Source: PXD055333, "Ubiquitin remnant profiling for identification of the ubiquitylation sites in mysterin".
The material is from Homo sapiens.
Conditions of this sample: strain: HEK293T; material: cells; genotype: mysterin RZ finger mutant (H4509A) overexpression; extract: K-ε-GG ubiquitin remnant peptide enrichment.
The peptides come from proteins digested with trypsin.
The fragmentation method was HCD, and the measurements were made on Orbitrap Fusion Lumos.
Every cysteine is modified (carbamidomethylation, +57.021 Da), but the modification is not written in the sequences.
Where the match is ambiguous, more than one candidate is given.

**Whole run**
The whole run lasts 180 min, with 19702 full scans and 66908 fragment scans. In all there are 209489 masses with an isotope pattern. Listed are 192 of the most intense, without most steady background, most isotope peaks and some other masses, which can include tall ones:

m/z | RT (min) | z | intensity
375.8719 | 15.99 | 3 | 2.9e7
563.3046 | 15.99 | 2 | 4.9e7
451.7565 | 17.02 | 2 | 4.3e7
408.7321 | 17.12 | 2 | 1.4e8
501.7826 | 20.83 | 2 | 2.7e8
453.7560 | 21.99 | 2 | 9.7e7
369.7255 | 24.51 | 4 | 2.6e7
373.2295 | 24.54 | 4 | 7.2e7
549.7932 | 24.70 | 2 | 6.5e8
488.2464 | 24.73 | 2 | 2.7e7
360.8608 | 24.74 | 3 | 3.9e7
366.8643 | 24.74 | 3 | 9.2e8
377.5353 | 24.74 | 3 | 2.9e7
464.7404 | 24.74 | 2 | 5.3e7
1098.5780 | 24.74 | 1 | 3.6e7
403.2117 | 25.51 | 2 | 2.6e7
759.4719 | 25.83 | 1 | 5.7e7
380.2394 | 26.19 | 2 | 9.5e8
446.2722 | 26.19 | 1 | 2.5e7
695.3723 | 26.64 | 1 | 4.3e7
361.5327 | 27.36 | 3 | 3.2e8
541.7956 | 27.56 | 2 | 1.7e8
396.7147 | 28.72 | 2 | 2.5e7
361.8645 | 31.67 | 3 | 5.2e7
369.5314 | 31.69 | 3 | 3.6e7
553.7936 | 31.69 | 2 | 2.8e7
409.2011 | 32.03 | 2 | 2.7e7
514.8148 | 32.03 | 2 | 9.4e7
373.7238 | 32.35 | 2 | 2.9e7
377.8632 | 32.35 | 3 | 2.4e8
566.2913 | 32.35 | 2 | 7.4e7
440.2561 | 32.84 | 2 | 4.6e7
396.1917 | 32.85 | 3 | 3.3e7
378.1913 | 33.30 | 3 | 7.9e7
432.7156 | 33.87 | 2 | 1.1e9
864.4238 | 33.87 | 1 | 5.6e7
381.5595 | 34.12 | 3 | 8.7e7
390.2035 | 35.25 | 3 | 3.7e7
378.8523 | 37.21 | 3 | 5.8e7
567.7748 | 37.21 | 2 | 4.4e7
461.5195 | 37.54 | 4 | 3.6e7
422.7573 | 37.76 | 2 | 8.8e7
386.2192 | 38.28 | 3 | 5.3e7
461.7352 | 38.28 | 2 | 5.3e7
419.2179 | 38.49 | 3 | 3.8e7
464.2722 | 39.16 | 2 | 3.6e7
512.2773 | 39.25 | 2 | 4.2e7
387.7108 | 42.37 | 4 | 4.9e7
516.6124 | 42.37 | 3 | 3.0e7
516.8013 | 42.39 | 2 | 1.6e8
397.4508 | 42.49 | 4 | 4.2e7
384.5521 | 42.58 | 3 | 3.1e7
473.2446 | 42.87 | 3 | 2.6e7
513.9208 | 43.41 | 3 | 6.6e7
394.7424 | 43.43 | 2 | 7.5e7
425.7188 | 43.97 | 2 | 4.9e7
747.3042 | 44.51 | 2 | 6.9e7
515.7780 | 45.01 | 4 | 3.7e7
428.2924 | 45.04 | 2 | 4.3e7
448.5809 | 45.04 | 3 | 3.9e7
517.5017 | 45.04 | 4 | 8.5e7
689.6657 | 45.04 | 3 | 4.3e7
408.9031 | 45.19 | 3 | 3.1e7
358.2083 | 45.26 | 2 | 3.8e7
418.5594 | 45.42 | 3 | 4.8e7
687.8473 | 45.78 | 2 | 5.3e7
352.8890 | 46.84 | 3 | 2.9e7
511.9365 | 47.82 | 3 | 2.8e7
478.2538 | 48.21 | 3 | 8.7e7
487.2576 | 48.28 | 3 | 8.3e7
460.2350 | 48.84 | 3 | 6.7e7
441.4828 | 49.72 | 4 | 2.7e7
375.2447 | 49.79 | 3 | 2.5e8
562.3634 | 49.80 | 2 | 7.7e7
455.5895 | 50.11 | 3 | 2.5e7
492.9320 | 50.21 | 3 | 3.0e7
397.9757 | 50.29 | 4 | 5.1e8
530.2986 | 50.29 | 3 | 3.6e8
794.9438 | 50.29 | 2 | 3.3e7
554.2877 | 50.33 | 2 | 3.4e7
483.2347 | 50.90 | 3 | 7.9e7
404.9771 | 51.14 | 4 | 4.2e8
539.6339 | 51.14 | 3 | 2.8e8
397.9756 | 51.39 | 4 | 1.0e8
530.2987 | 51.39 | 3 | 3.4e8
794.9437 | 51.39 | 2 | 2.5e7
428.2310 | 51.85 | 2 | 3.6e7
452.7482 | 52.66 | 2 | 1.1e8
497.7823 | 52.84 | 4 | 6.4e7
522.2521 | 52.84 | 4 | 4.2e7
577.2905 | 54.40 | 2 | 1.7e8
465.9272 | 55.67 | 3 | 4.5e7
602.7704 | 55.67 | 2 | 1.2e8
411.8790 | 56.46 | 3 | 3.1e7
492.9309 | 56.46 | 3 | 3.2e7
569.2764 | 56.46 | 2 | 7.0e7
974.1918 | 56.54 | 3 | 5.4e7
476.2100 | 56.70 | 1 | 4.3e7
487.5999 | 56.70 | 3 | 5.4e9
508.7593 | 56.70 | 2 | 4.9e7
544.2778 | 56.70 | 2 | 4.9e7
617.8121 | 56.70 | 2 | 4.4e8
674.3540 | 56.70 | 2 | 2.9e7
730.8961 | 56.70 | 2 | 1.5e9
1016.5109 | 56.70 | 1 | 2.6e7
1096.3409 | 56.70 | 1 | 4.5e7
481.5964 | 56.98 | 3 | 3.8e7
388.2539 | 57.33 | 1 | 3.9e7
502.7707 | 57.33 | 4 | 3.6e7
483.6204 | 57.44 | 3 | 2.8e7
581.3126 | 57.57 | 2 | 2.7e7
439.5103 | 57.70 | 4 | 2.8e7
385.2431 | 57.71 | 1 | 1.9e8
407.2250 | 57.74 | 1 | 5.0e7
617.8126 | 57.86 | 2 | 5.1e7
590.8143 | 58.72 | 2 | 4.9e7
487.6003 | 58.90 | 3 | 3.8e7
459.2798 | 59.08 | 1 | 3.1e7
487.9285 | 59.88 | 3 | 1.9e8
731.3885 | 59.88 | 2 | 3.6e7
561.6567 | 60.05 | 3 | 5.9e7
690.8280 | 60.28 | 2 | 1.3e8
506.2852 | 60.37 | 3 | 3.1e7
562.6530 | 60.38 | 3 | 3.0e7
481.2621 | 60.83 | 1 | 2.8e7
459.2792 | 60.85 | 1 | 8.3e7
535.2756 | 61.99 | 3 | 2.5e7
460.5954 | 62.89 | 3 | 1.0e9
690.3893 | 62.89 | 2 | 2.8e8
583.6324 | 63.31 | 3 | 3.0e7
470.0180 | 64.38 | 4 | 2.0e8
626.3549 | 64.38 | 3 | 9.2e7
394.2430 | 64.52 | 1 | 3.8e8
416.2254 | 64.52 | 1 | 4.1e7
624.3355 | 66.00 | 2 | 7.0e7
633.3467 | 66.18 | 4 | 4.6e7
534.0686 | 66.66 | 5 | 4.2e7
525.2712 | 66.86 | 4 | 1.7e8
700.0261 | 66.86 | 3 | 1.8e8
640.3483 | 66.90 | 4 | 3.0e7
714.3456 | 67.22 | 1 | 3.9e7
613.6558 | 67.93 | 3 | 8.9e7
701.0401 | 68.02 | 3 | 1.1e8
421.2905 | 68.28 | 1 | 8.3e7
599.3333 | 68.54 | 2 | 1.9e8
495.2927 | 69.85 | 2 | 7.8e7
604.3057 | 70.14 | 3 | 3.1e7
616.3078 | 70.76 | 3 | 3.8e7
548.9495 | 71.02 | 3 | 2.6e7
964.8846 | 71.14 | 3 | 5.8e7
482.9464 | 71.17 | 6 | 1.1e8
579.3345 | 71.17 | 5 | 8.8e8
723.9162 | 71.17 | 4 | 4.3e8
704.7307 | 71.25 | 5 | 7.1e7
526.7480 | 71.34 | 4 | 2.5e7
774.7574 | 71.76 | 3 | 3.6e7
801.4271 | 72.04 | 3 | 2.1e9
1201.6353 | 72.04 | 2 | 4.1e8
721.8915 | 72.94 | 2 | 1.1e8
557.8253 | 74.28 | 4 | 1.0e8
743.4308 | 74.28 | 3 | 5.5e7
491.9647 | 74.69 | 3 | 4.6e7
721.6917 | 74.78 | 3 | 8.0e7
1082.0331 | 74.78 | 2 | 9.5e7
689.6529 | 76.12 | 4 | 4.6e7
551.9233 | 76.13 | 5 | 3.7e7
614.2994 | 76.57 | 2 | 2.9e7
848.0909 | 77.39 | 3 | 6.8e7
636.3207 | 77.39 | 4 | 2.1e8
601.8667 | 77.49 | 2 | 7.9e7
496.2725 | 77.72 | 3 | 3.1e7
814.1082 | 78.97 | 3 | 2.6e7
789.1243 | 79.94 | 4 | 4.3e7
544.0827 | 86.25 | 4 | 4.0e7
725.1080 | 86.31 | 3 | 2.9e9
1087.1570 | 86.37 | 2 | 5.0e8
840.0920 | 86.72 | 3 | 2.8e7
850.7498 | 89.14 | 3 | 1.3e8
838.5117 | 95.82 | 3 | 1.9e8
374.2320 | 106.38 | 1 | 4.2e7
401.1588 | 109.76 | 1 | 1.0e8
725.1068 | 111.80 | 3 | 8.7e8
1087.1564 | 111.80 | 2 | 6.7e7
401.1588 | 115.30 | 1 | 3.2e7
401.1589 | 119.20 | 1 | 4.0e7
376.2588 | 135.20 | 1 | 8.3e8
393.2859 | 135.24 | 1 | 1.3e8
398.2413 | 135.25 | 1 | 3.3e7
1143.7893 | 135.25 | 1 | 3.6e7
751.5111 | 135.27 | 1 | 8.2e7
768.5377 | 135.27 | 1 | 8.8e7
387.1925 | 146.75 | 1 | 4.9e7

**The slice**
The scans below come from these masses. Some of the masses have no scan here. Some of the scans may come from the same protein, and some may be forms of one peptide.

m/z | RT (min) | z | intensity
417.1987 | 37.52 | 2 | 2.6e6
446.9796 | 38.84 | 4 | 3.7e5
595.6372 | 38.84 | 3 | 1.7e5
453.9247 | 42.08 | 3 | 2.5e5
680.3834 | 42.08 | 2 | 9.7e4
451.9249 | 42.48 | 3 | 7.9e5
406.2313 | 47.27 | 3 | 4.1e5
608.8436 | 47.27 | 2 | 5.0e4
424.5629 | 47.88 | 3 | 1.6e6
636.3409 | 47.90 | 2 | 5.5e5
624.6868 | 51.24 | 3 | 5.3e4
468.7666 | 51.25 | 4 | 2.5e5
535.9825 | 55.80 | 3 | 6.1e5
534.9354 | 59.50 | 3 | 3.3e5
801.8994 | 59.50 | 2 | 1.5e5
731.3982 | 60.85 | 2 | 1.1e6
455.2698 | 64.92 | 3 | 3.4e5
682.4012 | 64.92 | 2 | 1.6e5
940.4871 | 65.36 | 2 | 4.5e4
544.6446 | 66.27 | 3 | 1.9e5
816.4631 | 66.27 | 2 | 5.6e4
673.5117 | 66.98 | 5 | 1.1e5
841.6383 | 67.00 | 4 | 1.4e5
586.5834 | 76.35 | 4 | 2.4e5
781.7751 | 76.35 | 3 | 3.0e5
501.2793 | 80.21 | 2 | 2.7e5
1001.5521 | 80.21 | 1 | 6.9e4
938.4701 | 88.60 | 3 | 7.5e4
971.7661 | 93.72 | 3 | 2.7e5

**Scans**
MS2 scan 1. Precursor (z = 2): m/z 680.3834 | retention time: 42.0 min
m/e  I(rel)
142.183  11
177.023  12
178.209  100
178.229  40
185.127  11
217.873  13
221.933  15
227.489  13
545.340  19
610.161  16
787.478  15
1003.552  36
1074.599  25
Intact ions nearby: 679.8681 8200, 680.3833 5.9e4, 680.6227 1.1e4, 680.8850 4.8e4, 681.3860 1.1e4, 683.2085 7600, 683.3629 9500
What it could be:
* LATASEK(gg)GTVIR, high
Fragment assignments:
mz,ion
545.340,y5
787.478,y6
1003.552,y8
1074.599,y9
185.127,b2

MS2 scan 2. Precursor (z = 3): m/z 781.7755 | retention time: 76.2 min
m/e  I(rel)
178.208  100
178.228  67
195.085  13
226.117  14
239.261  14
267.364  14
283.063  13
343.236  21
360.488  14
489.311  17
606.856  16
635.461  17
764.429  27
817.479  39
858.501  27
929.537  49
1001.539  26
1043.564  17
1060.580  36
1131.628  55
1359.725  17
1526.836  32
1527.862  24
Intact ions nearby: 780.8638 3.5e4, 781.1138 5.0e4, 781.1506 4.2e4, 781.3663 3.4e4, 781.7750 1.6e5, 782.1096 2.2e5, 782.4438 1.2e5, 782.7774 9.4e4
What it could be:
* KLTPITYPQGLAMAK(gg)EIGAVK, high
Fragment assignments:
mz,ion
858.501,y7
929.537,y8
1060.580,y9
1131.628,y10
1526.836,y14
343.236,b3
817.479,b7
606.856,b11++
1043.564,y9-NH3
226.117,internal PQ

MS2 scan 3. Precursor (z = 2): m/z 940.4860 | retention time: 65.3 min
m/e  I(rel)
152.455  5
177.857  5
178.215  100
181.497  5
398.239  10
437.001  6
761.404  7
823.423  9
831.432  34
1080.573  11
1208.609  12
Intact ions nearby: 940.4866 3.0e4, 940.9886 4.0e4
What it could be:
* AFPNK(gg)QGYVLSSIEGR, high
Fragment assignments:
mz,ion
761.404,y7
1080.573,y10
1208.609,y11
831.432,y14++

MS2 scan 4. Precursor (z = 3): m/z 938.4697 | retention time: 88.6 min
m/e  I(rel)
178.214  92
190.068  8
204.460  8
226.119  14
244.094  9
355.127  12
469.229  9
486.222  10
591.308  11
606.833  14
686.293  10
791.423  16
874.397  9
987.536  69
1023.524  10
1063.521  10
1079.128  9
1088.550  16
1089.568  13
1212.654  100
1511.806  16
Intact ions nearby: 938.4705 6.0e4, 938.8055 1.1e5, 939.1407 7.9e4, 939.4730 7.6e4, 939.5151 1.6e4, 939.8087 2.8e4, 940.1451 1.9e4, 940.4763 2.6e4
What it could be:
* EGDALELTCEAIGK(gg)PQPVMVTWVR, low
Fragment assignments:
mz,ion
791.423,y6
987.536,y8
1212.654,y10
606.833,y10++
1511.806,y12
486.222,b5
355.127,b4-H2O
226.119,internal PQ
244.094,internal GDA

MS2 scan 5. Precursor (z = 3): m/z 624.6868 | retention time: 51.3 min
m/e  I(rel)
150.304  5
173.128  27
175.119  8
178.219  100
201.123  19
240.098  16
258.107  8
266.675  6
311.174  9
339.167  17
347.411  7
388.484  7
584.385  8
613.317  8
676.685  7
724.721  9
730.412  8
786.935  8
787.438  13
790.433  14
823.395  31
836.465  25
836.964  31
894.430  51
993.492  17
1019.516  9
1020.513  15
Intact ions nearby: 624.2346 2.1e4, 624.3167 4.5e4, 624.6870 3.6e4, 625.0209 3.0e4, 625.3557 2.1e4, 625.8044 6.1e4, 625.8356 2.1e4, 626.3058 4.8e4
What it could be:
* TVVNK(gg)DVFRDPALKR, high
Fragment assignments:
mz,ion
175.119,y1
584.385,y5
786.935,y12++
836.465,y13++
201.123,b2
173.128,a2
787.438,y12++ iso1
836.964,y13++ iso1

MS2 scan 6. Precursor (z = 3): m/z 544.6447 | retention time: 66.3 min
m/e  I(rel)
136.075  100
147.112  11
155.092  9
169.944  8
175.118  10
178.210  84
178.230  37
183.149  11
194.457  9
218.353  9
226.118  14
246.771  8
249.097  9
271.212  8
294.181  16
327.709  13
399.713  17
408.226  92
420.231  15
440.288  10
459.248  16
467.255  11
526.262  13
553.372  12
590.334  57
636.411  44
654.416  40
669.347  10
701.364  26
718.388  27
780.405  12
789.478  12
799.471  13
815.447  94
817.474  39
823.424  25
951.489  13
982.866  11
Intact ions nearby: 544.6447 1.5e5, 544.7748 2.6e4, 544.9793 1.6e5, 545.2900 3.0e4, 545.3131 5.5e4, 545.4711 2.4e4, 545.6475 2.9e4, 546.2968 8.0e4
Relative to scan 2, this peptide measures about 711.39 Da lighter. Shared peaks include scan 2's b7. Shifted by that mass: scan 2's y7 to 147.112 (y1 here), y10 to 420.231 (y4 here), y14 to 815.447 (y8 here).
What it could be:
* KLTPITYPQGLAMAK, very high
Fragment assignments:
mz,ion
147.112,y1
420.231,y4
590.334,y6
718.388,y7
815.447,y8
408.226,y8++
440.288,b4
553.372,b5
654.416,b6
327.709,b6++
817.474,b7
701.364,y7-NH3
399.713,y8-NH3++
636.411,b6-H2O
799.471,b7-H2O
226.118,internal PQ
136.075,Imm-Y

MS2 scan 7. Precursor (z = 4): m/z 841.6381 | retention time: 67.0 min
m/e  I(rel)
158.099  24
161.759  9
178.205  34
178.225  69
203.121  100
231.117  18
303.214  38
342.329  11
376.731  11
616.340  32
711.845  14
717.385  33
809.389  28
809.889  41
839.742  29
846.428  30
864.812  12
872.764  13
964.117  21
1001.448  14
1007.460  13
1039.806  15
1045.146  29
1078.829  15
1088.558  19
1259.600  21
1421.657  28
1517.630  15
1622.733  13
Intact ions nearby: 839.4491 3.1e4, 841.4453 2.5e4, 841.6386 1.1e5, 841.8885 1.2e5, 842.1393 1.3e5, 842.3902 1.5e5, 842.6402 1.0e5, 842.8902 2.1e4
What it could be:
* MVDENCVGFDHTVK(gg)PVSDMELETPTDKR, high
Fragment assignments:
mz,ion
303.214,y2
616.340,y5
717.385,y6
846.428,y7
1088.558,y9
1421.657,y12
809.389,y14++
1045.146,y26+++
231.117,b2
203.121,a2
809.889,y14++ iso1

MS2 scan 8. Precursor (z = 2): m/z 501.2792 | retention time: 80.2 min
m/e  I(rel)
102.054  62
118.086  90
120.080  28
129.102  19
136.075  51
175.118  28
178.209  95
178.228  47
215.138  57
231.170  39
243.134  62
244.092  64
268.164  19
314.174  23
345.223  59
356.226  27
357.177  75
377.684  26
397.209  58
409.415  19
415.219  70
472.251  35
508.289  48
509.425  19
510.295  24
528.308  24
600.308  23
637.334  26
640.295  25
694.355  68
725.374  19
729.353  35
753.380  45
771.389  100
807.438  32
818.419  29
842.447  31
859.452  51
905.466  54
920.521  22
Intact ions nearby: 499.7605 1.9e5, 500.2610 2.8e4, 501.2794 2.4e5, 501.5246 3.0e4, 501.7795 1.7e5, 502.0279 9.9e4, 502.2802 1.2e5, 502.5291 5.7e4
What it could be:
* LEATINELV, high
Fragment assignments:
mz,ion
118.086,y1
231.170,y2
243.134,b2
314.174,b3
415.219,b4
528.308,b5
771.389,b7
397.209,b4-H2O
510.295,b5-H2O
753.380,b7-H2O
215.138,a2
357.177,internal INE
102.054,Imm-E

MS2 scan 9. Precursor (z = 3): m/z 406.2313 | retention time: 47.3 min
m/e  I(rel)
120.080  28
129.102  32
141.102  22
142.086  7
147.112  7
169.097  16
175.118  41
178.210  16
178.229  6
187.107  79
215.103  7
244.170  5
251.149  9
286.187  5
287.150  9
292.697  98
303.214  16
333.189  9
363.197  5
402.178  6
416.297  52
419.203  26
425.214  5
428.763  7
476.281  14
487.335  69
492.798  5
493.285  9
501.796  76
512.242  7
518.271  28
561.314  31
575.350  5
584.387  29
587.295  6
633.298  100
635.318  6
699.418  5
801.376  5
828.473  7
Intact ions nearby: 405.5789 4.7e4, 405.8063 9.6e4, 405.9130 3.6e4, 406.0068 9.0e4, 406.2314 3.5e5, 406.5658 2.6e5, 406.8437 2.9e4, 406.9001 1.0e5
What it could be:
* DVFRDPALKR, very high
Fragment assignments:
mz,ion
175.118,y1
303.214,y2
416.297,y3
487.335,y4
244.170,y4++
584.387,y5
292.697,y5++
699.418,y6
501.796,y8++
215.103,b2
518.271,b4
633.298,b5
286.187,y2-NH3
493.285,y8-NH3++
187.107,a2
141.102,internal PA-CO
169.097,internal PA
419.203,internal FRD
120.080,Imm-F

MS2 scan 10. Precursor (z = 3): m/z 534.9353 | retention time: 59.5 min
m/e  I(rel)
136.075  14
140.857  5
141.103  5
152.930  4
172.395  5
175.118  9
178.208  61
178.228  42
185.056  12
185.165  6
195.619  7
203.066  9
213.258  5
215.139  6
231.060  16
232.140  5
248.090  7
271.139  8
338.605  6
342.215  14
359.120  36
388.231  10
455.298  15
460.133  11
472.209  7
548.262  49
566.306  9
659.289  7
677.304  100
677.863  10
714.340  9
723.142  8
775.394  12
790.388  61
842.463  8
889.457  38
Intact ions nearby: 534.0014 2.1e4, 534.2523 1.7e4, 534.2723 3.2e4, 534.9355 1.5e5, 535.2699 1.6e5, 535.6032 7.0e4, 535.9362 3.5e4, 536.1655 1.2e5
What it could be:
* DDQLK(gg)VIECNVR, very high
Fragment assignments:
mz,ion
175.118,y1
388.231,y3
548.262,y4
677.304,y5
790.388,y6
889.457,y7
566.306,y8++
231.060,b2
359.120,b3
472.209,b4
714.340,b5
659.289,y5-H2O
677.863,y10-H2O++
203.066,a2
342.215,internal K(gg)V
455.298,internal LK(gg)V

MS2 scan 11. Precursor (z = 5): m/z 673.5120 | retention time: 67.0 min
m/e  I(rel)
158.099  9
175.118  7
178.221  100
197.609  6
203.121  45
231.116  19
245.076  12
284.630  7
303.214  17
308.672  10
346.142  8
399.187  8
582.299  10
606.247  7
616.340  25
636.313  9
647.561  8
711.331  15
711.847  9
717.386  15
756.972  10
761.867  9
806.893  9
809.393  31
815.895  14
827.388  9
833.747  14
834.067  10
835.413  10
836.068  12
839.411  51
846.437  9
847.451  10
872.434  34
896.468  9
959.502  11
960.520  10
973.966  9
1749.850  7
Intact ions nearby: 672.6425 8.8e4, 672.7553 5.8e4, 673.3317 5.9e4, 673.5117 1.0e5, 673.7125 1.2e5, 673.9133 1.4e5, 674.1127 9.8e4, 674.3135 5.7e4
Same neutral mass as scan 7, at another charge and at about the same time. Recurring here: that scan's b2, y2, y5, y6, y7 and y14++.
What it could be:
* MVDENCVGFDHTVK(gg)PVSDMELETPTDKR, high
Fragment assignments:
mz,ion
175.118,y1
303.214,y2
616.340,y5
308.672,y5++
717.386,y6
846.437,y7
959.502,y8
711.331,y12++
809.393,y14++
839.411,y21+++
872.434,y22+++
231.116,b2
346.142,b3
203.121,a2
245.076,internal DE
399.187,internal PVSD

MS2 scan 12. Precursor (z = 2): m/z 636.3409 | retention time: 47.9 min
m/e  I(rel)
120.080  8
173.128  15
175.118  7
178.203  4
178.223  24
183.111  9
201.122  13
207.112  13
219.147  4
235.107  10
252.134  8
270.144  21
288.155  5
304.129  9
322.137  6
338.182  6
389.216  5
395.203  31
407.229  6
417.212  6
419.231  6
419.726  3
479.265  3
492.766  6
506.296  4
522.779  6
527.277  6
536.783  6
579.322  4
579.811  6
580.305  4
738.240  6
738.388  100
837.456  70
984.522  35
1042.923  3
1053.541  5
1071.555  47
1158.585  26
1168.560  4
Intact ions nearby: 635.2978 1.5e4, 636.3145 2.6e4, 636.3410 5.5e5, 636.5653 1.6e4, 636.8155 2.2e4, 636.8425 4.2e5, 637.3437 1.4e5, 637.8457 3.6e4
What it could be:
* LSSFVTK(gg)GYR, very high
Fragment assignments:
mz,ion
175.118,y1
338.182,y2
395.203,y3
738.388,y5
837.456,y6
419.231,y6++
984.522,y7
492.766,y7++
1071.555,y8
1158.585,y9
201.122,b2
288.155,b3
1053.541,y8-H2O
527.277,y8-H2O++
183.111,b2-H2O
270.144,b3-H2O
417.212,b4-H2O
173.128,a2
207.112,internal SF-CO
235.107,internal SF
304.129,internal SSF-H2O
322.137,internal SSF
120.080,Imm-F

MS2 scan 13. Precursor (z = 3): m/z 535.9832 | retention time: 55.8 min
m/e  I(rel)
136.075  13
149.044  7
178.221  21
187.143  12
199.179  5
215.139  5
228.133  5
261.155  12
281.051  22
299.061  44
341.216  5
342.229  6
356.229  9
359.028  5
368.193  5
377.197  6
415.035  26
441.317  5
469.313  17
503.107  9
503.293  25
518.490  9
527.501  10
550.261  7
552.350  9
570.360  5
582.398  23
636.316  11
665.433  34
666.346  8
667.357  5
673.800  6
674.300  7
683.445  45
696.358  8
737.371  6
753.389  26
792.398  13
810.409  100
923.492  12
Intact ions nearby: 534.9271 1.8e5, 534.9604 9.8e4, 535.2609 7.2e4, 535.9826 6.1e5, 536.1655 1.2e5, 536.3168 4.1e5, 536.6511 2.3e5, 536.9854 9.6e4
What it could be:
* KNILLTIGSYK(gg)NK, moderate
* KNILLTIGSYKNK(gg), very low
Fragment assignments (top candidate):
mz,ion
261.155,y2
503.293,y3
753.389,y5
377.197,y5++
810.409,y6
923.492,y7
356.229,b3
469.313,b4
582.398,b5
683.445,b6
342.229,b6++
368.193,y5-H2O++
792.398,y6-H2O
665.433,b6-H2O
441.317,a4
187.143,internal LT-CO
215.139,internal LT
228.133,internal NI
341.216,internal NIL
550.261,internal GSYK(gg)
136.075,Imm-Y

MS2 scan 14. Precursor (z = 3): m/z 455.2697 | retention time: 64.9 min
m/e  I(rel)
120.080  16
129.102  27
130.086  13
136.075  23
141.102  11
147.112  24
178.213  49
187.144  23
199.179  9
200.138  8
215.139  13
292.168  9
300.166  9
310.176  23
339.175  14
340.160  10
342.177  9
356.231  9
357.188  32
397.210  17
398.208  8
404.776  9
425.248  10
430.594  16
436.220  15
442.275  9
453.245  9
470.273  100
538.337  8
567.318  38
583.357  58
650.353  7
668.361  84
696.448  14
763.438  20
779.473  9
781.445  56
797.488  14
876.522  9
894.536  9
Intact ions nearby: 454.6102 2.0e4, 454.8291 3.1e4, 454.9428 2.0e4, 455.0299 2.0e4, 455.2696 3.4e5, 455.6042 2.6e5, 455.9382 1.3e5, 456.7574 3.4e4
What it could be:
* K(gg)NILLTIGSYK, very high
Fragment assignments:
mz,ion
147.112,y1
310.176,y2
397.210,y3
567.318,y5
668.361,y6
781.445,y7
894.536,y8
357.188,b2
470.273,b3
583.357,b4
696.448,b5
797.488,b6
129.102,y1-H2O
130.086,y1-NH3
292.168,y2-H2O
436.220,y4-H2O
650.353,y6-H2O
763.438,y7-H2O
876.522,y8-H2O
339.175,b2-H2O
340.160,b2-NH3
453.245,b3-NH3
779.473,b6-H2O
442.275,a3
187.144,internal LT-CO
215.139,internal LT
136.075,Imm-Y

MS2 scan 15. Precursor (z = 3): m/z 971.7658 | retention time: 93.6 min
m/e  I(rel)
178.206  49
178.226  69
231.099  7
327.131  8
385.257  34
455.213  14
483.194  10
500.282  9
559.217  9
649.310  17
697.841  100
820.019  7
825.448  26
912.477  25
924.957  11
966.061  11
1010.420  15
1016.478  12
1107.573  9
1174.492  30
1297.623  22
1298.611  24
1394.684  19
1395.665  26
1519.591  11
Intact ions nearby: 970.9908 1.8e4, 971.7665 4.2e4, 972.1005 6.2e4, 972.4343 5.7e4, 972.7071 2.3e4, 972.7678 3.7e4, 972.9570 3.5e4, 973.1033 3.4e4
What it could be: no confident match

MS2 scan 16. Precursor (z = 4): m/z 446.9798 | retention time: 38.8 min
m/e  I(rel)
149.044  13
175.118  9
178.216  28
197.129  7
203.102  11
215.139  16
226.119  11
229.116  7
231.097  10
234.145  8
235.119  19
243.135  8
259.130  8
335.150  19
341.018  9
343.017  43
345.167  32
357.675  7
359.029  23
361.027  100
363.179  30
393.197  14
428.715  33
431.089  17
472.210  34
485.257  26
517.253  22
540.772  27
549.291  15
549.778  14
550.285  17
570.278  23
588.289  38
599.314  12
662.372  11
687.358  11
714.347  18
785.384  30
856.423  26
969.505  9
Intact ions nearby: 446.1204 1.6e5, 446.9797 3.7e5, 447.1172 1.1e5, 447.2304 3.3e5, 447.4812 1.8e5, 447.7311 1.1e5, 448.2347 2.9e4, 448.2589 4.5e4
What it could be:
* HPQPGAVELAAK(gg)HCR, very high
Fragment assignments:
mz,ion
175.118,y1
335.150,y2
472.210,y3
714.347,y4
357.675,y4++
785.384,y5
393.197,y5++
856.423,y6
428.715,y6++
969.505,y7
485.257,y7++
549.778,y8++
599.314,y9++
235.119,b2
363.179,b3
517.253,b5
259.130,b5++
588.289,b6
687.358,b7
540.772,y8-H2O++
345.167,b3-H2O
570.278,b6-H2O
215.139,internal EL-CO
226.119,internal PQ
229.116,internal VE
243.135,internal EL
550.285,y8++ iso1

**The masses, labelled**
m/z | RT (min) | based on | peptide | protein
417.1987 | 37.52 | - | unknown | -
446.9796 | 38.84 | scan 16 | HPQPGAVELAAK(gg)HCR | CAD
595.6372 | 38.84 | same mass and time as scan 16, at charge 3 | HPQPGAVELAAK(gg)HCR | CAD
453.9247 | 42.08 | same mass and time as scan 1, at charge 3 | LATASEK(gg)GTVIR | WIPI2
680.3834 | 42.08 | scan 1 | LATASEK(gg)GTVIR | WIPI2
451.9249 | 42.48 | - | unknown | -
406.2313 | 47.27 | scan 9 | DVFRDPALKR | RPL27
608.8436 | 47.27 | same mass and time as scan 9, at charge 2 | DVFRDPALKR | RPL27
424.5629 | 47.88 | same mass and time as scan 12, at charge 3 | LSSFVTK(gg)GYR | CAD
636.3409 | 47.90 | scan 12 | LSSFVTK(gg)GYR | CAD
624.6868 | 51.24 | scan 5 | TVVNK(gg)DVFRDPALKR | RPL27
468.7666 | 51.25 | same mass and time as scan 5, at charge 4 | TVVNK(gg)DVFRDPALKR | RPL27
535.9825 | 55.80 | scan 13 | KNILLTIGSYK(gg)NK (site uncertain) | CAD
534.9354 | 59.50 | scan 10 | DDQLK(gg)VIECNVR | CAD
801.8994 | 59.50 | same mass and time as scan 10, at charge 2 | DDQLK(gg)VIECNVR | CAD
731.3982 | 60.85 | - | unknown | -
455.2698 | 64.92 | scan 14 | K(gg)NILLTIGSYK | CAD
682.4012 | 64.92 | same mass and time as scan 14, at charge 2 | K(gg)NILLTIGSYK | CAD
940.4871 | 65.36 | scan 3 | AFPNK(gg)QGYVLSSIEGR | BUB3
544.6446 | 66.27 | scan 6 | KLTPITYPQGLAMAK | RAC1
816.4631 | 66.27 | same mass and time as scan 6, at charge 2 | KLTPITYPQGLAMAK | RAC1
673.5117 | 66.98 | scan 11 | MVDENCVGFDHTVK(gg)PVSDMELETPTDKR | CAD
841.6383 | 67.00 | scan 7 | MVDENCVGFDHTVK(gg)PVSDMELETPTDKR | CAD
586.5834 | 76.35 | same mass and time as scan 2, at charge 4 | KLTPITYPQGLAMAK(gg)EIGAVK | RAC1
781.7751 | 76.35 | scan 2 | KLTPITYPQGLAMAK(gg)EIGAVK | RAC1
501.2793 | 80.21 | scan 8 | LEATINELV | TXN
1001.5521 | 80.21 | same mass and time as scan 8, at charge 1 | LEATINELV | TXN
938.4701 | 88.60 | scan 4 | EGDALELTCEAIGK(gg)PQPVMVTWVR (uncertain) | CADM1, if the peptide is right
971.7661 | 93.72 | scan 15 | unknown | -

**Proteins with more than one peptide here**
- Scans 2 and 6: 2 peptides of Ras-related C3 botulinum toxin substrate 1 (RAC1, P63000). These scans cover residues 133-153 of its 192 residues.
- Scans 5 and 9: 2 peptides of Large ribosomal subunit protein eL27 (RPL27, P61353). These scans cover residues 94-108 of its 136 residues.
- Scans 7, 10, 11, 12, 13, 14 and 16: 6 peptides of Multifunctional protein CAD (CAD, P27708). These scans cover residues 782-809, 1207-1218, 1313-1325, 1405-1414 and 2025-2039 of its 2225 residues.